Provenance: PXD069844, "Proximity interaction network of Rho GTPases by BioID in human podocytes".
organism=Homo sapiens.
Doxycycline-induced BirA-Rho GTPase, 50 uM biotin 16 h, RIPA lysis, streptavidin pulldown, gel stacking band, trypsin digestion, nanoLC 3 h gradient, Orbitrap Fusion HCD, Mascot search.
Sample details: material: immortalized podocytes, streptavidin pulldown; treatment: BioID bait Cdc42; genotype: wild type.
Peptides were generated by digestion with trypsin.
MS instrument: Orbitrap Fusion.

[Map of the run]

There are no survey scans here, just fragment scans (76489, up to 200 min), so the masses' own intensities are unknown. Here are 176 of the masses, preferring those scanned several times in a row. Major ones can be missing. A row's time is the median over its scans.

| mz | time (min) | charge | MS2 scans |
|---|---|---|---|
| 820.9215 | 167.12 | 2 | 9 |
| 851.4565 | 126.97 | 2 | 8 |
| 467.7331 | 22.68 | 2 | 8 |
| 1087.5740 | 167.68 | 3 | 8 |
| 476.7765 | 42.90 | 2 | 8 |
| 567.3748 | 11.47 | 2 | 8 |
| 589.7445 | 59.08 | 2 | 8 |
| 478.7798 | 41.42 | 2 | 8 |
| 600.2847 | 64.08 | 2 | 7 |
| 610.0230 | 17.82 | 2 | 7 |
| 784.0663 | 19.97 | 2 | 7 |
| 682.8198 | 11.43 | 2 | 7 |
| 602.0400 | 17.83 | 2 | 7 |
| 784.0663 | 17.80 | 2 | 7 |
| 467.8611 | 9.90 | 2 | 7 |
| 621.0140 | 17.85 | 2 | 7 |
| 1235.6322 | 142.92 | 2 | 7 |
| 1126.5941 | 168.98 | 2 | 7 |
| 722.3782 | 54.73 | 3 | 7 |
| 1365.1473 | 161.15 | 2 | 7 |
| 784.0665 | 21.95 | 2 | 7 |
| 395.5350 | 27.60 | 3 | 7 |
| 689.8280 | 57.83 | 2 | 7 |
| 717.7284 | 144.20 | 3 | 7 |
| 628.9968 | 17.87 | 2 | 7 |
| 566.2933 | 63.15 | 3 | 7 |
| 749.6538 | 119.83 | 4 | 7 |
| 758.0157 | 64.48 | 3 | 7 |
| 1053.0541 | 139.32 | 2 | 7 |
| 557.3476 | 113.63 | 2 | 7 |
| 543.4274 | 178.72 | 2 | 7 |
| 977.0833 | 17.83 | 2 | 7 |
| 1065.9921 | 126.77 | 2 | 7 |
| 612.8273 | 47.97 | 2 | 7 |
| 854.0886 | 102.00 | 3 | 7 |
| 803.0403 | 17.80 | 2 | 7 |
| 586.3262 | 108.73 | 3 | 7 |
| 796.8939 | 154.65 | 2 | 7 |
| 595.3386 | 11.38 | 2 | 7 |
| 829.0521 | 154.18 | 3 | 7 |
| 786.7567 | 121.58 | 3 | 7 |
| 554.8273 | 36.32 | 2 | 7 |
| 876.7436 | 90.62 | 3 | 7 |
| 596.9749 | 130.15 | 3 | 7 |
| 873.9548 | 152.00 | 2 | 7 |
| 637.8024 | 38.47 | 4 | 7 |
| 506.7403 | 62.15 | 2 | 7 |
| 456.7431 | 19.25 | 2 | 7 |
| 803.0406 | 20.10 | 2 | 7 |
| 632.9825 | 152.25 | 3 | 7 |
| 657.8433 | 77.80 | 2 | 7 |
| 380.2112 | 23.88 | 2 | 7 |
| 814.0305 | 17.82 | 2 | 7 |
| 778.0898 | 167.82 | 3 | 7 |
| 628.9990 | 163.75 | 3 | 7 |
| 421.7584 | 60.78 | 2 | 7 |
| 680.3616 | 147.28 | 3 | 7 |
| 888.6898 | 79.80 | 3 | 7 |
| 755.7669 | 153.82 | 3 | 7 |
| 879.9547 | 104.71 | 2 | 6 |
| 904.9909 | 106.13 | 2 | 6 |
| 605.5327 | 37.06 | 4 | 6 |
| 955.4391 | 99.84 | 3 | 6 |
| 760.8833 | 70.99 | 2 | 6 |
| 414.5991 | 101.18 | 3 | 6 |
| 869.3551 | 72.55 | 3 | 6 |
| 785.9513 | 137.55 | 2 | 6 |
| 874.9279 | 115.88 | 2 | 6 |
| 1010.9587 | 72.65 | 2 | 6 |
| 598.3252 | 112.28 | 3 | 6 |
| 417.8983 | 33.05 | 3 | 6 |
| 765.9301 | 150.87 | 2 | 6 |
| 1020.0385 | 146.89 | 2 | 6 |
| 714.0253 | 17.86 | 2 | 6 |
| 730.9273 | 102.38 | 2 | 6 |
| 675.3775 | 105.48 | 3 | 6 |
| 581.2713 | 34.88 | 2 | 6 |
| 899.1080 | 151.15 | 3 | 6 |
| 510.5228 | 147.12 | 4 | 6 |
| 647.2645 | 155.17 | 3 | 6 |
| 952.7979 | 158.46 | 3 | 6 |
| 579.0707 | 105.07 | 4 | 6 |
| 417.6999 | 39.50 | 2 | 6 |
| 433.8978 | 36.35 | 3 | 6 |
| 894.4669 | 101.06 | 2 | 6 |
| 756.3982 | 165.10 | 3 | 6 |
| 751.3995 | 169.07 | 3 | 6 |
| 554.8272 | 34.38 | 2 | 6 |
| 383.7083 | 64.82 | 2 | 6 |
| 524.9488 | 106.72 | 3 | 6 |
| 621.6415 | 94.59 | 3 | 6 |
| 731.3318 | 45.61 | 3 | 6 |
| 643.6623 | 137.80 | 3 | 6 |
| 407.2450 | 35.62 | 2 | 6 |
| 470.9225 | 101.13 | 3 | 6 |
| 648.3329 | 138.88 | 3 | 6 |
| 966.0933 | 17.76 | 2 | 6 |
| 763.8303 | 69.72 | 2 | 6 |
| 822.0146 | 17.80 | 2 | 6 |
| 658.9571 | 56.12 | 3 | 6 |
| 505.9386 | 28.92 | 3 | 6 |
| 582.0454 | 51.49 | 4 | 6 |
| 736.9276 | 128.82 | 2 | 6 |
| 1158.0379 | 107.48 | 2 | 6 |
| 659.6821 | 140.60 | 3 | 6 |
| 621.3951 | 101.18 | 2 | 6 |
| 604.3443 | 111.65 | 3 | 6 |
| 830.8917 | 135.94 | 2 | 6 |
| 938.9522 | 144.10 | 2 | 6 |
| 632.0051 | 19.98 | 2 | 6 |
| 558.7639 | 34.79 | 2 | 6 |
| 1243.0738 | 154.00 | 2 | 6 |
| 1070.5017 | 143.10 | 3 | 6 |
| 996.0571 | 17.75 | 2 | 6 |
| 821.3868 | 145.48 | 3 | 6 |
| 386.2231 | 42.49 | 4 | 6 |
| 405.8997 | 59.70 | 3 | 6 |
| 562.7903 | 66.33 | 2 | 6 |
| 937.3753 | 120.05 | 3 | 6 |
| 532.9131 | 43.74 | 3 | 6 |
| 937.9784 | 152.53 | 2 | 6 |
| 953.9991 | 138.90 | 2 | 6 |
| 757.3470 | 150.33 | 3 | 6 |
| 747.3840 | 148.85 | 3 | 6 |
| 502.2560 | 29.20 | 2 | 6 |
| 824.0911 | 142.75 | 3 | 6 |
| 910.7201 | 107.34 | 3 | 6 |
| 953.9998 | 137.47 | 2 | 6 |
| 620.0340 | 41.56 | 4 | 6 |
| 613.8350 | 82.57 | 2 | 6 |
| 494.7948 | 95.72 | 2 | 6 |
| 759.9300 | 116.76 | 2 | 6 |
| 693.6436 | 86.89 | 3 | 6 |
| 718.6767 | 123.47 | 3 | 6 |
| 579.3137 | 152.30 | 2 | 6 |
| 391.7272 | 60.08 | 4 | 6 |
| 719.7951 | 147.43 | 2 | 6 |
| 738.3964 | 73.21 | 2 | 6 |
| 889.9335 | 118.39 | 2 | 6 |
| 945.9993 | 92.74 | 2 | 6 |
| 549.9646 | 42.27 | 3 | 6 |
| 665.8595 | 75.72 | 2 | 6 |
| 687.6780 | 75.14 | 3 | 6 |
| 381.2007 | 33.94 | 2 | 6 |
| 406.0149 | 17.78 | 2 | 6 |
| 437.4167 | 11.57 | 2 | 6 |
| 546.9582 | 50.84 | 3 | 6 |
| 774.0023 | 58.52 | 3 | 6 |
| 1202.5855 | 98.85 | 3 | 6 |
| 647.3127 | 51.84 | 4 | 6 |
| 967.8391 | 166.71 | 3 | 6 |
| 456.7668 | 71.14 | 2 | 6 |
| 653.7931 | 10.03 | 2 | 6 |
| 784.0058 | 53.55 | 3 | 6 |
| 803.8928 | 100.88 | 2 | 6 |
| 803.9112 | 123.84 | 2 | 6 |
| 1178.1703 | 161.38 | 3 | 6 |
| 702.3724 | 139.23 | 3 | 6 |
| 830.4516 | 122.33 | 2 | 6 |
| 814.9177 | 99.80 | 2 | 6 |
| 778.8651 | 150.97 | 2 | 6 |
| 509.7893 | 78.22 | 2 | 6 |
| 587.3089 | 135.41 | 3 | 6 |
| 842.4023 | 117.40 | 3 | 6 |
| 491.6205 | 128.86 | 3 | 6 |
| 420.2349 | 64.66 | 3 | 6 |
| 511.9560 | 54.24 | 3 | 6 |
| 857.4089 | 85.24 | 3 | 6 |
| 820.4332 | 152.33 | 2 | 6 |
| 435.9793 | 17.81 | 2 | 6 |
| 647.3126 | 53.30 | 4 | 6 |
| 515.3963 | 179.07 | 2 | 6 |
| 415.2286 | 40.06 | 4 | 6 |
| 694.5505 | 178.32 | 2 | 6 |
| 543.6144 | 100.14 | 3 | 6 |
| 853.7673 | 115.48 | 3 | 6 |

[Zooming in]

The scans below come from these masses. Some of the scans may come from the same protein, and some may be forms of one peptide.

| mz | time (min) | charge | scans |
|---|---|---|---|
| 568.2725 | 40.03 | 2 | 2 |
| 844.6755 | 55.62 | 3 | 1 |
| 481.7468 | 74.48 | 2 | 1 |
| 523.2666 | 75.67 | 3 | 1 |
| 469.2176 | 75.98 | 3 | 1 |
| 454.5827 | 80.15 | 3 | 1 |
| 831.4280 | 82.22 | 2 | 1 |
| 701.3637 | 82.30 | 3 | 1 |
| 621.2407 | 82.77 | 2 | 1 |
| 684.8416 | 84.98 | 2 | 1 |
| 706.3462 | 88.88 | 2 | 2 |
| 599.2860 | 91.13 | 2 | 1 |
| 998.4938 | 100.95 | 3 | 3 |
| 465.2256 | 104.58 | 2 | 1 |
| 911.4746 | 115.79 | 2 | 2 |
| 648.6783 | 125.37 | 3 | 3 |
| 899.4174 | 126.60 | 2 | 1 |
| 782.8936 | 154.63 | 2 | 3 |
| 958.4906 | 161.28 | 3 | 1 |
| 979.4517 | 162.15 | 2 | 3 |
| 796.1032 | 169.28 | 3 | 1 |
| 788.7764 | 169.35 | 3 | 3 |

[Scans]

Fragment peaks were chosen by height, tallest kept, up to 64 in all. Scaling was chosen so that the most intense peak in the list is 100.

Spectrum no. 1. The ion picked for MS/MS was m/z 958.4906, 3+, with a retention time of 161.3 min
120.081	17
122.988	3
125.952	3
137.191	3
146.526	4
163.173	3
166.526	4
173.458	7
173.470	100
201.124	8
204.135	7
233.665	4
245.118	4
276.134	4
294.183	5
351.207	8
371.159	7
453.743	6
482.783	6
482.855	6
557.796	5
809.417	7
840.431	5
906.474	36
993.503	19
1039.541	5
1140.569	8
Suggested sequence: VDSSVLGSLSSVPLTGFSFSPGNSSLFGK
Confidence in the match: 0.60
Could also be: something else - 0.40
Source protein: Nuclear pore complex protein Nup50 (NUP50, Q9UKX7), if the peptide is right
What each peak is: immonium F at 120.08 | int SL at 201.12 | y2 at 204.14 | y3 at 351.21 | b4-H2O at 371.16 | y9²⁺ at 453.74 | y8 at 809.42 | y9 at 906.47 | y10 at 993.50 | y11 at 1140.57

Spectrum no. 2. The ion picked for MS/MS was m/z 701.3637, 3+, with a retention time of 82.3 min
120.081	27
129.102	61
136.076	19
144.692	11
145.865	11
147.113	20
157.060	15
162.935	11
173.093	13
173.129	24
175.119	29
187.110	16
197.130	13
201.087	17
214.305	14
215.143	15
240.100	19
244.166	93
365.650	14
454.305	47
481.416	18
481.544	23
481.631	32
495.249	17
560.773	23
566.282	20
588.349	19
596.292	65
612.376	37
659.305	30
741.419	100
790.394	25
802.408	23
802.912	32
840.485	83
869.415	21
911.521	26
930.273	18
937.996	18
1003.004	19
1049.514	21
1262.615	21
Suggested sequence: KAIGGEFSDTNAAVEGTPLPK
Confidence in the match: 0.90
Source protein: Transforming acidic coiled-coil-containing protein 1 (TACC1, O75410)
What each peak is: immonium F at 120.08 | y1-H2O at 129.10 | y1 at 147.11 | y2 at 244.17 | y4 at 454.31 | b11²⁺ at 560.77 | b12²⁺ at 596.29 | y6 at 612.38 | y7 at 741.42 | y8 at 840.49 | y9 at 911.52 | b13 at 1262.62

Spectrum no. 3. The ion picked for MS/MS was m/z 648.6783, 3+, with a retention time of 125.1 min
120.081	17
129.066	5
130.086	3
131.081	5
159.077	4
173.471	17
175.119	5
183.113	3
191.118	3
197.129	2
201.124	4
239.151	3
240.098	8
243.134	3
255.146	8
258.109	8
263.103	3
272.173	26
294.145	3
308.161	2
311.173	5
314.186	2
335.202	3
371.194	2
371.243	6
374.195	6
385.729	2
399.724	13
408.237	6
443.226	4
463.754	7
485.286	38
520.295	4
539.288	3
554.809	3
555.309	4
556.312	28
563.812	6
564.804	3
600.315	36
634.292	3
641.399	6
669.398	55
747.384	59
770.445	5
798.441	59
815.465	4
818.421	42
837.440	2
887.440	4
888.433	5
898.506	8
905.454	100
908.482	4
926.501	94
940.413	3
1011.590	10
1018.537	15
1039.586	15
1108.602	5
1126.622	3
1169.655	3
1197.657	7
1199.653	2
Suggested sequence: VVLNK[+58.0055]ADQIETQQLMR
Confidence in the match: 0.35
Could also be: something else - 0.65
Source protein: EH domain-containing protein 1 (EHD1, Q9H4M9) (or a close relative), if the peptide is right
What each peak is: y1 at 175.12 | int QIE at 371.19 | b7²⁺ at 399.72 | b8²⁺ at 463.75 | b9²⁺ at 520.30 | y9-H2O²⁺ at 564.80 | a7 at 770.45 | b7 at 798.44 | y7-H2O at 887.44 | y7-NH3 at 888.43 | a8 at 898.51 | y7 at 905.45 | b8-H2O at 908.48 | b8 at 926.50 | a9 at 1011.59 | y8 at 1018.54 | b9 at 1039.59

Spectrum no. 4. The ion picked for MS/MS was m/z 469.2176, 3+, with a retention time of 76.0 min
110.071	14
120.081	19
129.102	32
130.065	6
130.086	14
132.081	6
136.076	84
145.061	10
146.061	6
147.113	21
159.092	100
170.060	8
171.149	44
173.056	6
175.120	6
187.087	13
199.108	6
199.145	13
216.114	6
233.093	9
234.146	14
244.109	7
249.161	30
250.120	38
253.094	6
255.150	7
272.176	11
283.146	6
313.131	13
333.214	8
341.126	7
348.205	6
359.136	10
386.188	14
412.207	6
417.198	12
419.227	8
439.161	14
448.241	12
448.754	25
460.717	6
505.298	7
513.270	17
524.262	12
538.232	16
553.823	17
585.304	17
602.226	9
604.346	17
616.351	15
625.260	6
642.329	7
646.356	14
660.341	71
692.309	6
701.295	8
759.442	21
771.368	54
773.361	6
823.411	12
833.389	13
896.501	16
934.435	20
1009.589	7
Suggested sequence: DGWLYGEHDVSK
Confidence in the match: 0.99
Source protein: BAR/IMD domain-containing adapter protein 2-like 1 (BAIAP2L1, Q9UHR4)
What each peak is: immonium H at 110.07 | y1-H2O at 129.10 | y1-NH3 at 130.09 | immonium Y at 136.08 | a2 at 145.06 | y1 at 147.11 | immonium W at 159.09 | b2 at 173.06 | y4-NH3²⁺ at 216.11 | y2 at 234.15 | int GW at 244.11 | int HD at 253.09 | y3 at 333.21 | b3-H2O at 341.13 | b3 at 359.14 | y7²⁺ at 386.19 | int GEHD at 439.16 | y4 at 448.24 | y9²⁺ at 524.26 | y5 at 585.30 | b6 at 692.31 | y7 at 771.37 | y8 at 934.44

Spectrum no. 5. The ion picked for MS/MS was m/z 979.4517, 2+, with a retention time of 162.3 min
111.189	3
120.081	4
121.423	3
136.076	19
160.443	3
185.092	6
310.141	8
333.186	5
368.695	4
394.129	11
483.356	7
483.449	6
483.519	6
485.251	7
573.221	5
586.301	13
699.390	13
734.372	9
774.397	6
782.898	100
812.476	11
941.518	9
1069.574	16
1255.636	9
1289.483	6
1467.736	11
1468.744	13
Suggested sequence: YDDPPDWQEILTYFR
Confidence in the match: 0.99
Source protein: ATP-binding cassette sub-family E member 1 (ABCE1, P61221)
What each peak is: immonium F at 120.08 | immonium Y at 136.08 | int DPP at 310.14 | b3 at 394.13 | y3 at 485.25 | y4 at 586.30 | y5 at 699.39 | y11²⁺ at 734.37 | y12-NH3²⁺ at 774.40 | y12²⁺ at 782.90 | y6 at 812.48 | y7 at 941.52 | y8 at 1069.57 | y9 at 1255.64 | y11 at 1467.74 | y11 M+1 at 1468.74

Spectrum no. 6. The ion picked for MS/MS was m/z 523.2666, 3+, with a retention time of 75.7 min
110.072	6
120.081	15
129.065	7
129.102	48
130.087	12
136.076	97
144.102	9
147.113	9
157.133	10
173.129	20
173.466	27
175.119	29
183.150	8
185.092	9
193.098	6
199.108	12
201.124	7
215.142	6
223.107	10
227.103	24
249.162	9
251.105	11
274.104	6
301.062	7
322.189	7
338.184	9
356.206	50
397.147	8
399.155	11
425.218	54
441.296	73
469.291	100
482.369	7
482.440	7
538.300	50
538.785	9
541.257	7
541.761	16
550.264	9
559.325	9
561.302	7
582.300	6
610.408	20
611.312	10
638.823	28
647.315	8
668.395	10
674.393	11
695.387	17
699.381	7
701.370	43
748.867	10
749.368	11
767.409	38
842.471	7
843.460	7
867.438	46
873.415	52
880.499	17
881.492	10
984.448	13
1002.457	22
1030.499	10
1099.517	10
Suggested sequence: RAQIPEGDYLSYR
Confidence in the match: 0.99
Source protein: Erbin (ERBIN, Q96RT1)
What each peak is: immonium Y at 136.08 | int LS-CO at 173.13 | y1 at 175.12 | int PE-CO at 199.11 | int LS at 201.12 | int SY-CO at 223.11 | int PE at 227.10 | int SY at 251.11 | y2 at 338.18 | b3 at 356.21 | int PEGD at 399.16 | y3 at 425.22 | a4 at 441.30 | b4 at 469.29 | y4 at 538.30 | y9-H2O²⁺ at 541.26 | y9²⁺ at 550.26 | b6 at 695.39 | y5 at 701.37 | b8 at 867.44 | y7 at 873.42 | y8-H2O at 984.45 | y8 at 1002.46 | b9 at 1030.50 | y9 at 1099.52

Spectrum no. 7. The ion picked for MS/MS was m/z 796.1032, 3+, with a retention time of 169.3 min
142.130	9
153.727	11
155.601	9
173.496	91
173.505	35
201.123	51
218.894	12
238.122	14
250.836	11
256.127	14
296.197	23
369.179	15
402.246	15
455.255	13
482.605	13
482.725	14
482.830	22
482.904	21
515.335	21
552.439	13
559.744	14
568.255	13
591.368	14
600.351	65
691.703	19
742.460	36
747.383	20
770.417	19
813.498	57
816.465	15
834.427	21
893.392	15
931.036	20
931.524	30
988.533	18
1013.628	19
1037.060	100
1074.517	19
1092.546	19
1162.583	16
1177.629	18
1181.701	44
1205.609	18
Suggested sequence: LSLPDNDLTTLPASIANLINLR with a sodium ion in place of a proton (+21.982 Da) (unlocalised)
Confidence in the match: 0.40
Could also be: something else - 0.60
Source protein: Erbin (ERBIN, Q96RT1), if the peptide is right
What each peak is: b2 at 201.12 | b3-H2O at 296.20 | y3 at 402.25 | y4 at 515.34 | y11²⁺ at 591.37 | y19³⁺ at 691.70 | y6 at 742.46 | y7 at 813.50 | y18²⁺ at 988.53 | y9 at 1013.63 | y19²⁺ at 1037.06 | b10-H2O at 1074.52 | b10 at 1092.55 | y11 at 1181.70 | b11 at 1205.61

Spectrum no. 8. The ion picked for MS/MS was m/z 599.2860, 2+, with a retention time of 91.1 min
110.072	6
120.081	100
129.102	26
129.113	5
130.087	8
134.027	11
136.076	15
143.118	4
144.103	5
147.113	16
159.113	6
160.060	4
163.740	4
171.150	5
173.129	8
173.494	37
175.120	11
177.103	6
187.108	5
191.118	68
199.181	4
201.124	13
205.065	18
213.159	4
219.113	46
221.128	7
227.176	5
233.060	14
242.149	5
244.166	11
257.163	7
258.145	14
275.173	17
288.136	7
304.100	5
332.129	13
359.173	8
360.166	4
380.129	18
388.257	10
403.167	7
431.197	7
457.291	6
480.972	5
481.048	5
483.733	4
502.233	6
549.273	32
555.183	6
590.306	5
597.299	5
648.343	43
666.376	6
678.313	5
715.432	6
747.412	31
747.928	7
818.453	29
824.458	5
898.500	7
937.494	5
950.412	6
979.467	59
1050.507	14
Suggested sequence: FAC[+58.0055]AVVC[+58.0055]IQK
Confidence in the match: 0.99
Source protein: ATP-binding cassette sub-family E member 1 (ABCE1, P61221)
What each peak is: immonium F at 120.08 | y1-H2O at 129.10 | y1-NH3 at 130.09 | y1 at 147.11 | a2 at 191.12 | int AC[+58.0055]-CO at 205.07 | b2 at 219.11 | int AC[+58.0055] at 233.06 | int IQ at 242.15 | y2-H2O at 257.16 | y2-NH3 at 258.15 | y2 at 275.17 | int AC[+58.0055]A at 304.10 | int C[+58.0055]AV at 332.13 | b3 at 380.13 | y3 at 388.26 | int C[+58.0055]IQ at 403.17 | int C[+58.0055]AVV at 431.20 | int VC[+58.0055]IQ at 502.23 | y4 at 549.27 | y5 at 648.34 | y6 at 747.41 | y7 at 818.45 | y8 at 979.47 | y9 at 1050.51

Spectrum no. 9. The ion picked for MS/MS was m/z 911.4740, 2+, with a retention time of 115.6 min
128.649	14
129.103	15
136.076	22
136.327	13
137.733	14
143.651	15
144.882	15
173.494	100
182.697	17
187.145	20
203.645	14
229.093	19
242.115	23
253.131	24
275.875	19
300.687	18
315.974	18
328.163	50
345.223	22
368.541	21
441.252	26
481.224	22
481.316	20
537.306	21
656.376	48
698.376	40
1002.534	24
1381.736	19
Suggested sequence: NNVLIVC[+58.0055]VPNPPIDEK
Confidence in the match: 0.90
Source protein: Nuclear pore complex protein Nup50 (NUP50, Q9UKX7)
What each peak is: y1-H2O at 129.10 | b2 at 229.09 | b3 at 328.16 | b4 at 441.25 | b5-NH3 at 537.31 | y6 at 698.38

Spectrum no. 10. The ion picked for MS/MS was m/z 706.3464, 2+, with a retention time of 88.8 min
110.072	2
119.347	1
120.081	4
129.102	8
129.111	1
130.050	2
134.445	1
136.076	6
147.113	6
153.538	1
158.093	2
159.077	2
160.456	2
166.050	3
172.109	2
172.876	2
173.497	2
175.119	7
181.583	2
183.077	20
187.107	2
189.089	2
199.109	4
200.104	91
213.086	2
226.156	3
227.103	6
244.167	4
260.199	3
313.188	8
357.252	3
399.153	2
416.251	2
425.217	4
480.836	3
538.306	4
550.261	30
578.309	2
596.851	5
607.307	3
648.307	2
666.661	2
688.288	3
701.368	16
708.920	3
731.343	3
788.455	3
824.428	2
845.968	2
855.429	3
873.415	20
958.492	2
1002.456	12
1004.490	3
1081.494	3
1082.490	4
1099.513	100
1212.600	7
Relative to scan 6, this peptide measures about 156.10 Da lighter. Shared peaks include scan 6's y1, y3, y4, y5, y7, y8, y9 and y9²⁺. Moved by the same mass: that scan's b3 to 200.10 (b2 here), b4 to 313.19 (b3 here).
Suggested sequence: AQIPEGDYLSYR
Confidence in the match: 0.99
Source protein: Erbin (ERBIN, Q96RT1)
What each peak is: immonium Y at 136.08 | y1-NH3 at 158.09 | a2 at 172.11 | y1 at 175.12 | b2-NH3 at 183.08 | int PE-CO at 199.11 | b2 at 200.10 | int PE at 227.10 | b3 at 313.19 | int PEGD at 399.15 | y3 at 425.22 | y4 at 538.31 | y9²⁺ at 550.26 | y5 at 701.37 | y7 at 873.42 | y8 at 1002.46 | y9-H2O at 1081.49 | y9-NH3 at 1082.49 | y9 at 1099.51 | y10 at 1212.60

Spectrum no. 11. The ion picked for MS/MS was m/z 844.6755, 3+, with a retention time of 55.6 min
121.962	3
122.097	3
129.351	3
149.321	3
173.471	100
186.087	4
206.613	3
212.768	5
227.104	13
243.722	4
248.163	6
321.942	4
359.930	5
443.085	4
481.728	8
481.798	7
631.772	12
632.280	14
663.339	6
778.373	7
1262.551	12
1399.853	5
Suggested sequence: GGAAGEDEAGGPEGDPEEEDSQAETK
Confidence in the match: 0.60
Could also be: something else - 0.40
Source protein: Transforming acidic coiled-coil-containing protein 1 (TACC1, O75410), if the peptide is right
What each peak is: b3 at 186.09 | y2 at 248.16 | y11²⁺ at 631.77 | y6 at 663.34 | y7 at 778.37 | y11 at 1262.55

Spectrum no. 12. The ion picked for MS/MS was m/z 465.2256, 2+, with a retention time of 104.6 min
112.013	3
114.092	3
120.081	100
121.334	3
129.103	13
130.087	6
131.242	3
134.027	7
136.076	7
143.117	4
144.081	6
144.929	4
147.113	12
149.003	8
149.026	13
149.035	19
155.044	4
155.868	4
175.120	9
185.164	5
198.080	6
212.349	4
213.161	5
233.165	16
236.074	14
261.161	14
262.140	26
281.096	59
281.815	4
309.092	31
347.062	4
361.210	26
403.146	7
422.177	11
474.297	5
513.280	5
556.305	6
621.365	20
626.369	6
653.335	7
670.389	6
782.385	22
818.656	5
Suggested sequence: FC[+58.0055]FLVDK
Confidence in the match: 0.99
Source protein: BAR/IMD domain-containing adapter protein 2-like 1 (BAIAP2L1, Q9UHR4)
What each peak is: immonium F at 120.08 | y1-H2O at 129.10 | y1-NH3 at 130.09 | y1 at 147.11 | int LV-CO at 185.16 | int LV at 213.16 | int FL-CO at 233.17 | int FL at 261.16 | y2 at 262.14 | a2 at 281.10 | b2 at 309.09 | y3 at 361.21 | int C[+58.0055]FL at 422.18 | y4 at 474.30 | y5 at 621.37 | y6 at 782.39

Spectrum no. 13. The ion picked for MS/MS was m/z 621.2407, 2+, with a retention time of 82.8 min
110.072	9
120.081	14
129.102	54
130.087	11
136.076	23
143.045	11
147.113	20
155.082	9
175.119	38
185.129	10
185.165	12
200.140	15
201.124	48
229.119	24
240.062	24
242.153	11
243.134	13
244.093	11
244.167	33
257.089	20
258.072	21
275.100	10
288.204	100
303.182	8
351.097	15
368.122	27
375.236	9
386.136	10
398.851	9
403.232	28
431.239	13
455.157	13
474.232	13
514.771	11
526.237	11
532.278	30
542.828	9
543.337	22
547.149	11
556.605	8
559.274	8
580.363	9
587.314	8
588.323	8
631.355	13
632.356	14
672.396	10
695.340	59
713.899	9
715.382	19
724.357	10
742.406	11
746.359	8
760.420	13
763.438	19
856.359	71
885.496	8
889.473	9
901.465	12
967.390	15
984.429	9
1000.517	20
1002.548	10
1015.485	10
Suggested sequence: no confident match

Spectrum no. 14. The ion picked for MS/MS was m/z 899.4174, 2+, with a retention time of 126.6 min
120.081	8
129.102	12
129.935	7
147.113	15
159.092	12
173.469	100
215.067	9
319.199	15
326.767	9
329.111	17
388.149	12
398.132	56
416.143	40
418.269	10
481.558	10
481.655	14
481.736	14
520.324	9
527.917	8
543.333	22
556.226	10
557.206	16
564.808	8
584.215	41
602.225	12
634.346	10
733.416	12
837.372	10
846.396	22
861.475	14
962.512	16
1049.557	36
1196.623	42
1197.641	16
Suggested sequence: [+27.9949]-GENSWFSTQVDTVATK
Confidence in the match: 0.90
Source protein: Amino acid transporter heavy chain SLC3A2 (SLC3A2, P08195)
What each peak is: immonium F at 120.08 | y1-H2O at 129.10 | y1 at 147.11 | immonium W at 159.09 | b2 at 215.07 | y3 at 319.20 | b3 at 329.11 | a4 at 388.15 | b4-H2O at 398.13 | b4 at 416.14 | y4 at 418.27 | b5-H2O at 584.22 | b5 at 602.23 | y6 at 634.35 | y7 at 733.42 | y8 at 861.48 | y9 at 962.51 | y10 at 1049.56 | y11 at 1196.62

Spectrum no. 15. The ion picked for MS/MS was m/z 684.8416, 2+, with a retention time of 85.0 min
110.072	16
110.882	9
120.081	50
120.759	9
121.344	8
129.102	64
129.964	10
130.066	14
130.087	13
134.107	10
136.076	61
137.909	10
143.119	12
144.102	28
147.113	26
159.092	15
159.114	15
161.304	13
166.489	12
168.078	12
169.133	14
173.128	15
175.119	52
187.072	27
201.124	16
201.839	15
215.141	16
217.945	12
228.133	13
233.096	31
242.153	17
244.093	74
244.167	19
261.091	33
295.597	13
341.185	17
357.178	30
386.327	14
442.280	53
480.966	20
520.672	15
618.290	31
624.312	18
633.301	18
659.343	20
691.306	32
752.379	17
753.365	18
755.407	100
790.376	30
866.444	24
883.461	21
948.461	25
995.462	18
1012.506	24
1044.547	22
Suggested sequence: [+27.9949]-SAGLEQPTDPVAR
Confidence in the match: 0.75
Could also be: S[+27.9949]AGLEQPTDPVAR - 0.10
The doubt is over which residue is modified.
Source protein: Transforming acidic coiled-coil-containing protein 1 (TACC1, O75410)
What each peak is for the first candidate: y1 at 175.12 | b2 at 187.07 | int AGL at 242.15 | b3 at 244.09 | b4 at 357.18 | y4 at 442.28 | y7 at 755.41 | y8-NH3 at 866.44 | y8 at 883.46 | y9 at 1012.51

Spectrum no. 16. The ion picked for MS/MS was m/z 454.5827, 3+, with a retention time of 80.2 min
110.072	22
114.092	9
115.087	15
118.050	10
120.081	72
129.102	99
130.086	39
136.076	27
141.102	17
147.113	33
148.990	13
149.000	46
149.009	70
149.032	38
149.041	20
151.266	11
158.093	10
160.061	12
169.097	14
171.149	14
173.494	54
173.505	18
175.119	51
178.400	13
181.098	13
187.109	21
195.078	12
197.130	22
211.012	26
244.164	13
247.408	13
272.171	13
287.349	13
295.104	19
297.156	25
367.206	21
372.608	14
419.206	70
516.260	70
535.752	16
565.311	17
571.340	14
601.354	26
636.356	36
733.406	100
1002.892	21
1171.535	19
Suggested sequence: RFDPIPAQYVR
Confidence in the match: 0.95
Source protein: Neuropilin-2 (NRP2, O60462)
What each peak is: immonium F at 120.08 | immonium Y at 136.08 | y1-NH3 at 158.09 | y1 at 175.12 | int PAQ at 297.16 | y6²⁺ at 367.21 | b3 at 419.21 | b4 at 516.26 | y4 at 565.31 | y5 at 636.36 | y6 at 733.41

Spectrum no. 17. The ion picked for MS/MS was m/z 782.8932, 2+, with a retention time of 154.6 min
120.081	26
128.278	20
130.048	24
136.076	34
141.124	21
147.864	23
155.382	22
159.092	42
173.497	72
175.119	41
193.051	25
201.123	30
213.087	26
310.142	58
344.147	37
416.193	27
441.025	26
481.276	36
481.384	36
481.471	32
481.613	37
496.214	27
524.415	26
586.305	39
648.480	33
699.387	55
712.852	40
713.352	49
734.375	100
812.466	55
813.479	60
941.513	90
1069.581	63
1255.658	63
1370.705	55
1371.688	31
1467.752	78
Compared with scan 5, the neutral mass is about 393.12 Da lighter. Recurring here: scan 5's y4, y5, y6, y7, y8, y9, y11 and y11²⁺.
Suggested sequence: PPDWQEILTYFR
Confidence in the match: 0.99
Source protein: ATP-binding cassette sub-family E member 1 (ABCE1, P61221)
What each peak is: immonium F at 120.08 | immonium Y at 136.08 | immonium W at 159.09 | y1 at 175.12 | int PD at 213.09 | b3 at 310.14 | b4 at 496.21 | y4 at 586.31 | y5 at 699.39 | y11²⁺ at 734.38 | y6 at 812.47 | y7 at 941.51 | y8 at 1069.58 | y9 at 1255.66 | y10 at 1370.71 | y11 at 1467.75

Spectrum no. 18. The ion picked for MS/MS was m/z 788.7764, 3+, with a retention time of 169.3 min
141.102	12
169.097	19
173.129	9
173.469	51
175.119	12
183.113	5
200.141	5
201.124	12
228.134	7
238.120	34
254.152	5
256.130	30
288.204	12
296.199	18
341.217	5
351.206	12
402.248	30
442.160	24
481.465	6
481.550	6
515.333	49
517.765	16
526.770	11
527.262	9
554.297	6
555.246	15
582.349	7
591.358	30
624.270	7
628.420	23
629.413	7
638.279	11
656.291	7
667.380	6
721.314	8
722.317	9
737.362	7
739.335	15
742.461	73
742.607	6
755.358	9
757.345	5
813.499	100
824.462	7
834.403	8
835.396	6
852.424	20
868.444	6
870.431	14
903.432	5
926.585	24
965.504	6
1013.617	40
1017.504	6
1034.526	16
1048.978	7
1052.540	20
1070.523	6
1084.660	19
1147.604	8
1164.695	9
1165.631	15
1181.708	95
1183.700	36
Suggested sequence: LSLPDNDLTTLPASIANLINLR
Confidence in the match: 0.99
Source protein: Erbin (ERBIN, Q96RT1)
What each peak is: int PA-CO at 141.10 | int PA at 169.10 | a2 at 173.13 | y1 at 175.12 | b2-H2O at 183.11 | int NL-CO at 200.14 | b2 at 201.12 | int NL at 228.13 | int PAS-H2O at 238.12 | int PAS at 256.13 | y2 at 288.20 | b3-H2O at 296.20 | y3 at 402.25 | int PDND at 442.16 | y4 at 515.33 | int PASIAN at 554.30 | int PDNDL at 555.25 | y11-H2O²⁺ at 582.35 | y11²⁺ at 591.36 | y5 at 628.42 | int PDNDLT at 656.29 | y6 at 742.46 | b7 at 755.36 | y7 at 813.50 | b8 at 868.44 | y8 at 926.59 | y9 at 1013.62 | b10-H2O at 1052.54 | y10 at 1084.66 | y11 at 1181.71

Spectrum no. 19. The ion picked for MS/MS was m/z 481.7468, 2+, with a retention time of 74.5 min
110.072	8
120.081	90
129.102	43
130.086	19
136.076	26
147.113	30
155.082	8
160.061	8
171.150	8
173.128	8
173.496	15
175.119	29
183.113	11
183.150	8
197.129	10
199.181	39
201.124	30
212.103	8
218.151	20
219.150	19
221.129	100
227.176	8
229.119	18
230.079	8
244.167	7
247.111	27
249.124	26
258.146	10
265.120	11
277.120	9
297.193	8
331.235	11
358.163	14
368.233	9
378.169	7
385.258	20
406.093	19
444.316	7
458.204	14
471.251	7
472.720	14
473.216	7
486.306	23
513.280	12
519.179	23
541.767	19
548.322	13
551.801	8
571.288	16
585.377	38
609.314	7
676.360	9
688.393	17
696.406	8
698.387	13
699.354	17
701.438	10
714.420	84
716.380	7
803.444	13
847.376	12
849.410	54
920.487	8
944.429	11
Suggested sequence: IC[+58.0055]DELIAK
Confidence in the match: 0.99
Source protein: Transforming acidic coiled-coil-containing protein 1 (TACC1, O75410) (or a close relative)
What each peak is: y1-H2O at 129.10 | y1-NH3 at 130.09 | y1 at 147.11 | y2-NH3 at 201.12 | y2 at 218.15 | a2 at 247.11 | y3 at 331.24 | y4 at 444.32 | b4 at 519.18 | y6 at 688.39 | y7 at 849.41
Likely interfering peptide: TFEVTPIR, charge 2, m/z 481.77; its peaks: y1 at 175.12 | b2 at 249.12 | b3 at 378.17 | y3 at 385.26 | y4 at 486.31 | y5 at 585.38 | y6 at 714.42

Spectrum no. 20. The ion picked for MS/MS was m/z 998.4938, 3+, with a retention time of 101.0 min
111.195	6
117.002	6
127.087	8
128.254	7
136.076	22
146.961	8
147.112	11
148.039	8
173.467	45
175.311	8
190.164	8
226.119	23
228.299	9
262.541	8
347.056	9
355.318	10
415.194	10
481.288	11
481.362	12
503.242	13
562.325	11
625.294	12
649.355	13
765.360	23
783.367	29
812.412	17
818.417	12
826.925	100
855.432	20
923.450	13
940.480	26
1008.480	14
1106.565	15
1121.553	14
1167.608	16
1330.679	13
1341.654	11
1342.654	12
Suggested sequence: GPTSGPQSAPQIYGPPQYNIQYSSSAAVK
Confidence in the match: 0.90
Source protein: Erbin (ERBIN, Q96RT1)
What each peak is: a2 at 127.09 | immonium Y at 136.08 | y1 at 147.11 | int PQ at 226.12 | y6 at 562.33 | b7 at 625.29 | y7 at 649.36 | b9-H2O at 765.36 | b9 at 783.37 | y8 at 812.41 | y15-NH3²⁺ at 818.42 | y15²⁺ at 826.93 | y16²⁺ at 855.43 | y9-NH3 at 923.45 | y9 at 940.48 | b11 at 1008.48 | b12 at 1121.55 | y11 at 1167.61 | y12 at 1330.68 | b14 at 1341.65 | b14 M+1 at 1342.65

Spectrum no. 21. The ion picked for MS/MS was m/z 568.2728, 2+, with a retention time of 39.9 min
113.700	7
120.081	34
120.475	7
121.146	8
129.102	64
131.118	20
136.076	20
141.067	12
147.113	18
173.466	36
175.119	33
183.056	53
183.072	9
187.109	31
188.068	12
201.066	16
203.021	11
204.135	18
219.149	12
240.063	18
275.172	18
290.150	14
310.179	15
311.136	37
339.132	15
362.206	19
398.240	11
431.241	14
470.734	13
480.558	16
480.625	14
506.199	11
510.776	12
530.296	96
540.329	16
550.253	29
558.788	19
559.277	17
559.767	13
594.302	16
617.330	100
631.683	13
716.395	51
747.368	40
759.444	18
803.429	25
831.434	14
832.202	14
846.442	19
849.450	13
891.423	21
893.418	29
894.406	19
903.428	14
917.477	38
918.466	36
Suggested sequence: unassigned

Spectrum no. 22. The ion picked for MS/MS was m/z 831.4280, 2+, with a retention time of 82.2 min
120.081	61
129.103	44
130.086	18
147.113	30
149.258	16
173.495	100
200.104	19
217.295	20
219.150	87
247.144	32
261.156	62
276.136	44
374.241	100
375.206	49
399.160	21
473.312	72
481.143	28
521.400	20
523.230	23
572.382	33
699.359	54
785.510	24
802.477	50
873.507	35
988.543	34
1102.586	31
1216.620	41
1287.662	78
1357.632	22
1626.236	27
Suggested sequence: VFQANNDATEVVLNK
Confidence in the match: 0.99
Source protein: Neuropilin-2 (NRP2, O60462)
What each peak is: immonium F at 120.08 | y1-H2O at 129.10 | y1-NH3 at 130.09 | y1 at 147.11 | int QA at 200.10 | a2 at 219.15 | b2 at 247.14 | y2 at 261.16 | int FQ at 276.14 | y3 at 374.24 | b3 at 375.21 | y4 at 473.31 | y5 at 572.38 | y13-H2O²⁺ at 699.36 | y7 at 802.48 | y8 at 873.51 | y9 at 988.54 | y10 at 1102.59 | y11 at 1216.62 | y12 at 1287.66

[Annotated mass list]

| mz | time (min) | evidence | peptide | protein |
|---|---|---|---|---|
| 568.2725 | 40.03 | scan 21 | no label | - |
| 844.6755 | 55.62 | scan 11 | GGAAGEDEAGGPEGDPEEEDSQAETK (uncertain) | TACC1, if the peptide is right |
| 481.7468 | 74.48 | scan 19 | IC[+58.0055]DELIAK | TACC1 (or a close relative) |
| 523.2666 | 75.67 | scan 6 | RAQIPEGDYLSYR | ERBIN |
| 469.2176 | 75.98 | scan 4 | DGWLYGEHDVSK | BAIAP2L1 |
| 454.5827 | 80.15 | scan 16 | RFDPIPAQYVR | NRP2 |
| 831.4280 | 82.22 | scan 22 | VFQANNDATEVVLNK | NRP2 |
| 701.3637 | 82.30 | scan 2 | KAIGGEFSDTNAAVEGTPLPK | TACC1 |
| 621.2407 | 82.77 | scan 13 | no label | - |
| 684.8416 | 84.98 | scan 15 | [+27.9949]-SAGLEQPTDPVAR (site uncertain) | TACC1 |
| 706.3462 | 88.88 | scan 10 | AQIPEGDYLSYR | ERBIN |
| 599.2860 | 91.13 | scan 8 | FAC[+58.0055]AVVC[+58.0055]IQK | ABCE1 |
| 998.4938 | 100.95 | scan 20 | GPTSGPQSAPQIYGPPQYNIQYSSSAAVK | ERBIN |
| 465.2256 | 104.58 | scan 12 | FC[+58.0055]FLVDK | BAIAP2L1 |
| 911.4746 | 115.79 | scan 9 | NNVLIVC[+58.0055]VPNPPIDEK | NUP50 |
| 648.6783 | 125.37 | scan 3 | VVLNK[+58.0055]ADQIETQQLMR (only a guess) | EHD1 (or a close relative), if the peptide is right |
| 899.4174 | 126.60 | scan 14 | [+27.9949]-GENSWFSTQVDTVATK | SLC3A2 |
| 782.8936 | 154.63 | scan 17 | PPDWQEILTYFR | ABCE1 |
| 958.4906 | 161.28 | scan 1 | VDSSVLGSLSSVPLTGFSFSPGNSSLFGK (uncertain) | NUP50, if the peptide is right |
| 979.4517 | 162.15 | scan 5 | YDDPPDWQEILTYFR | ABCE1 |
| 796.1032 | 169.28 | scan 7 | LSLPDNDLTTLPASIANLINLR plus a sodium ion in place of a proton (+21.982 Da), site not determined (only a guess) | ERBIN, if the peptide is right |
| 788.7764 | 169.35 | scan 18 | LSLPDNDLTTLPASIANLINLR | ERBIN |

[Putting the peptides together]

- Scans 2, 15 and 19: 3 peptides of Transforming acidic coiled-coil-containing protein 1 (TACC1, O75410). These scans cover residues 241-261, 361-373 and 793-800 of its 805 residues. 1 of the peptides could also come from a close relative. Scan 11 may belong here too.
- Scans 4 and 12: 2 peptides of BAR/IMD domain-containing adapter protein 2-like 1 (BAIAP2L1, Q9UHR4). These scans cover residues 193-199 and 376-387 of its 511 residues.
- Scans 5, 8 and 17: 3 peptides of ATP-binding cassette sub-family E member 1 (ABCE1, P61221). These scans cover residues 134-148 and 225-234 of its 599 residues.
- Scans 6, 10, 18 and 20: 4 peptides of Erbin (ERBIN, Q96RT1). These scans cover residues 74-95, 960-988 and 1096-1108 of its 1412 residues. Scan 7 may belong here too.
- Scans 16 and 22: 2 peptides of Neuropilin-2 (NRP2, O60462). These scans cover residues 383-397 and 562-572 of its 931 residues.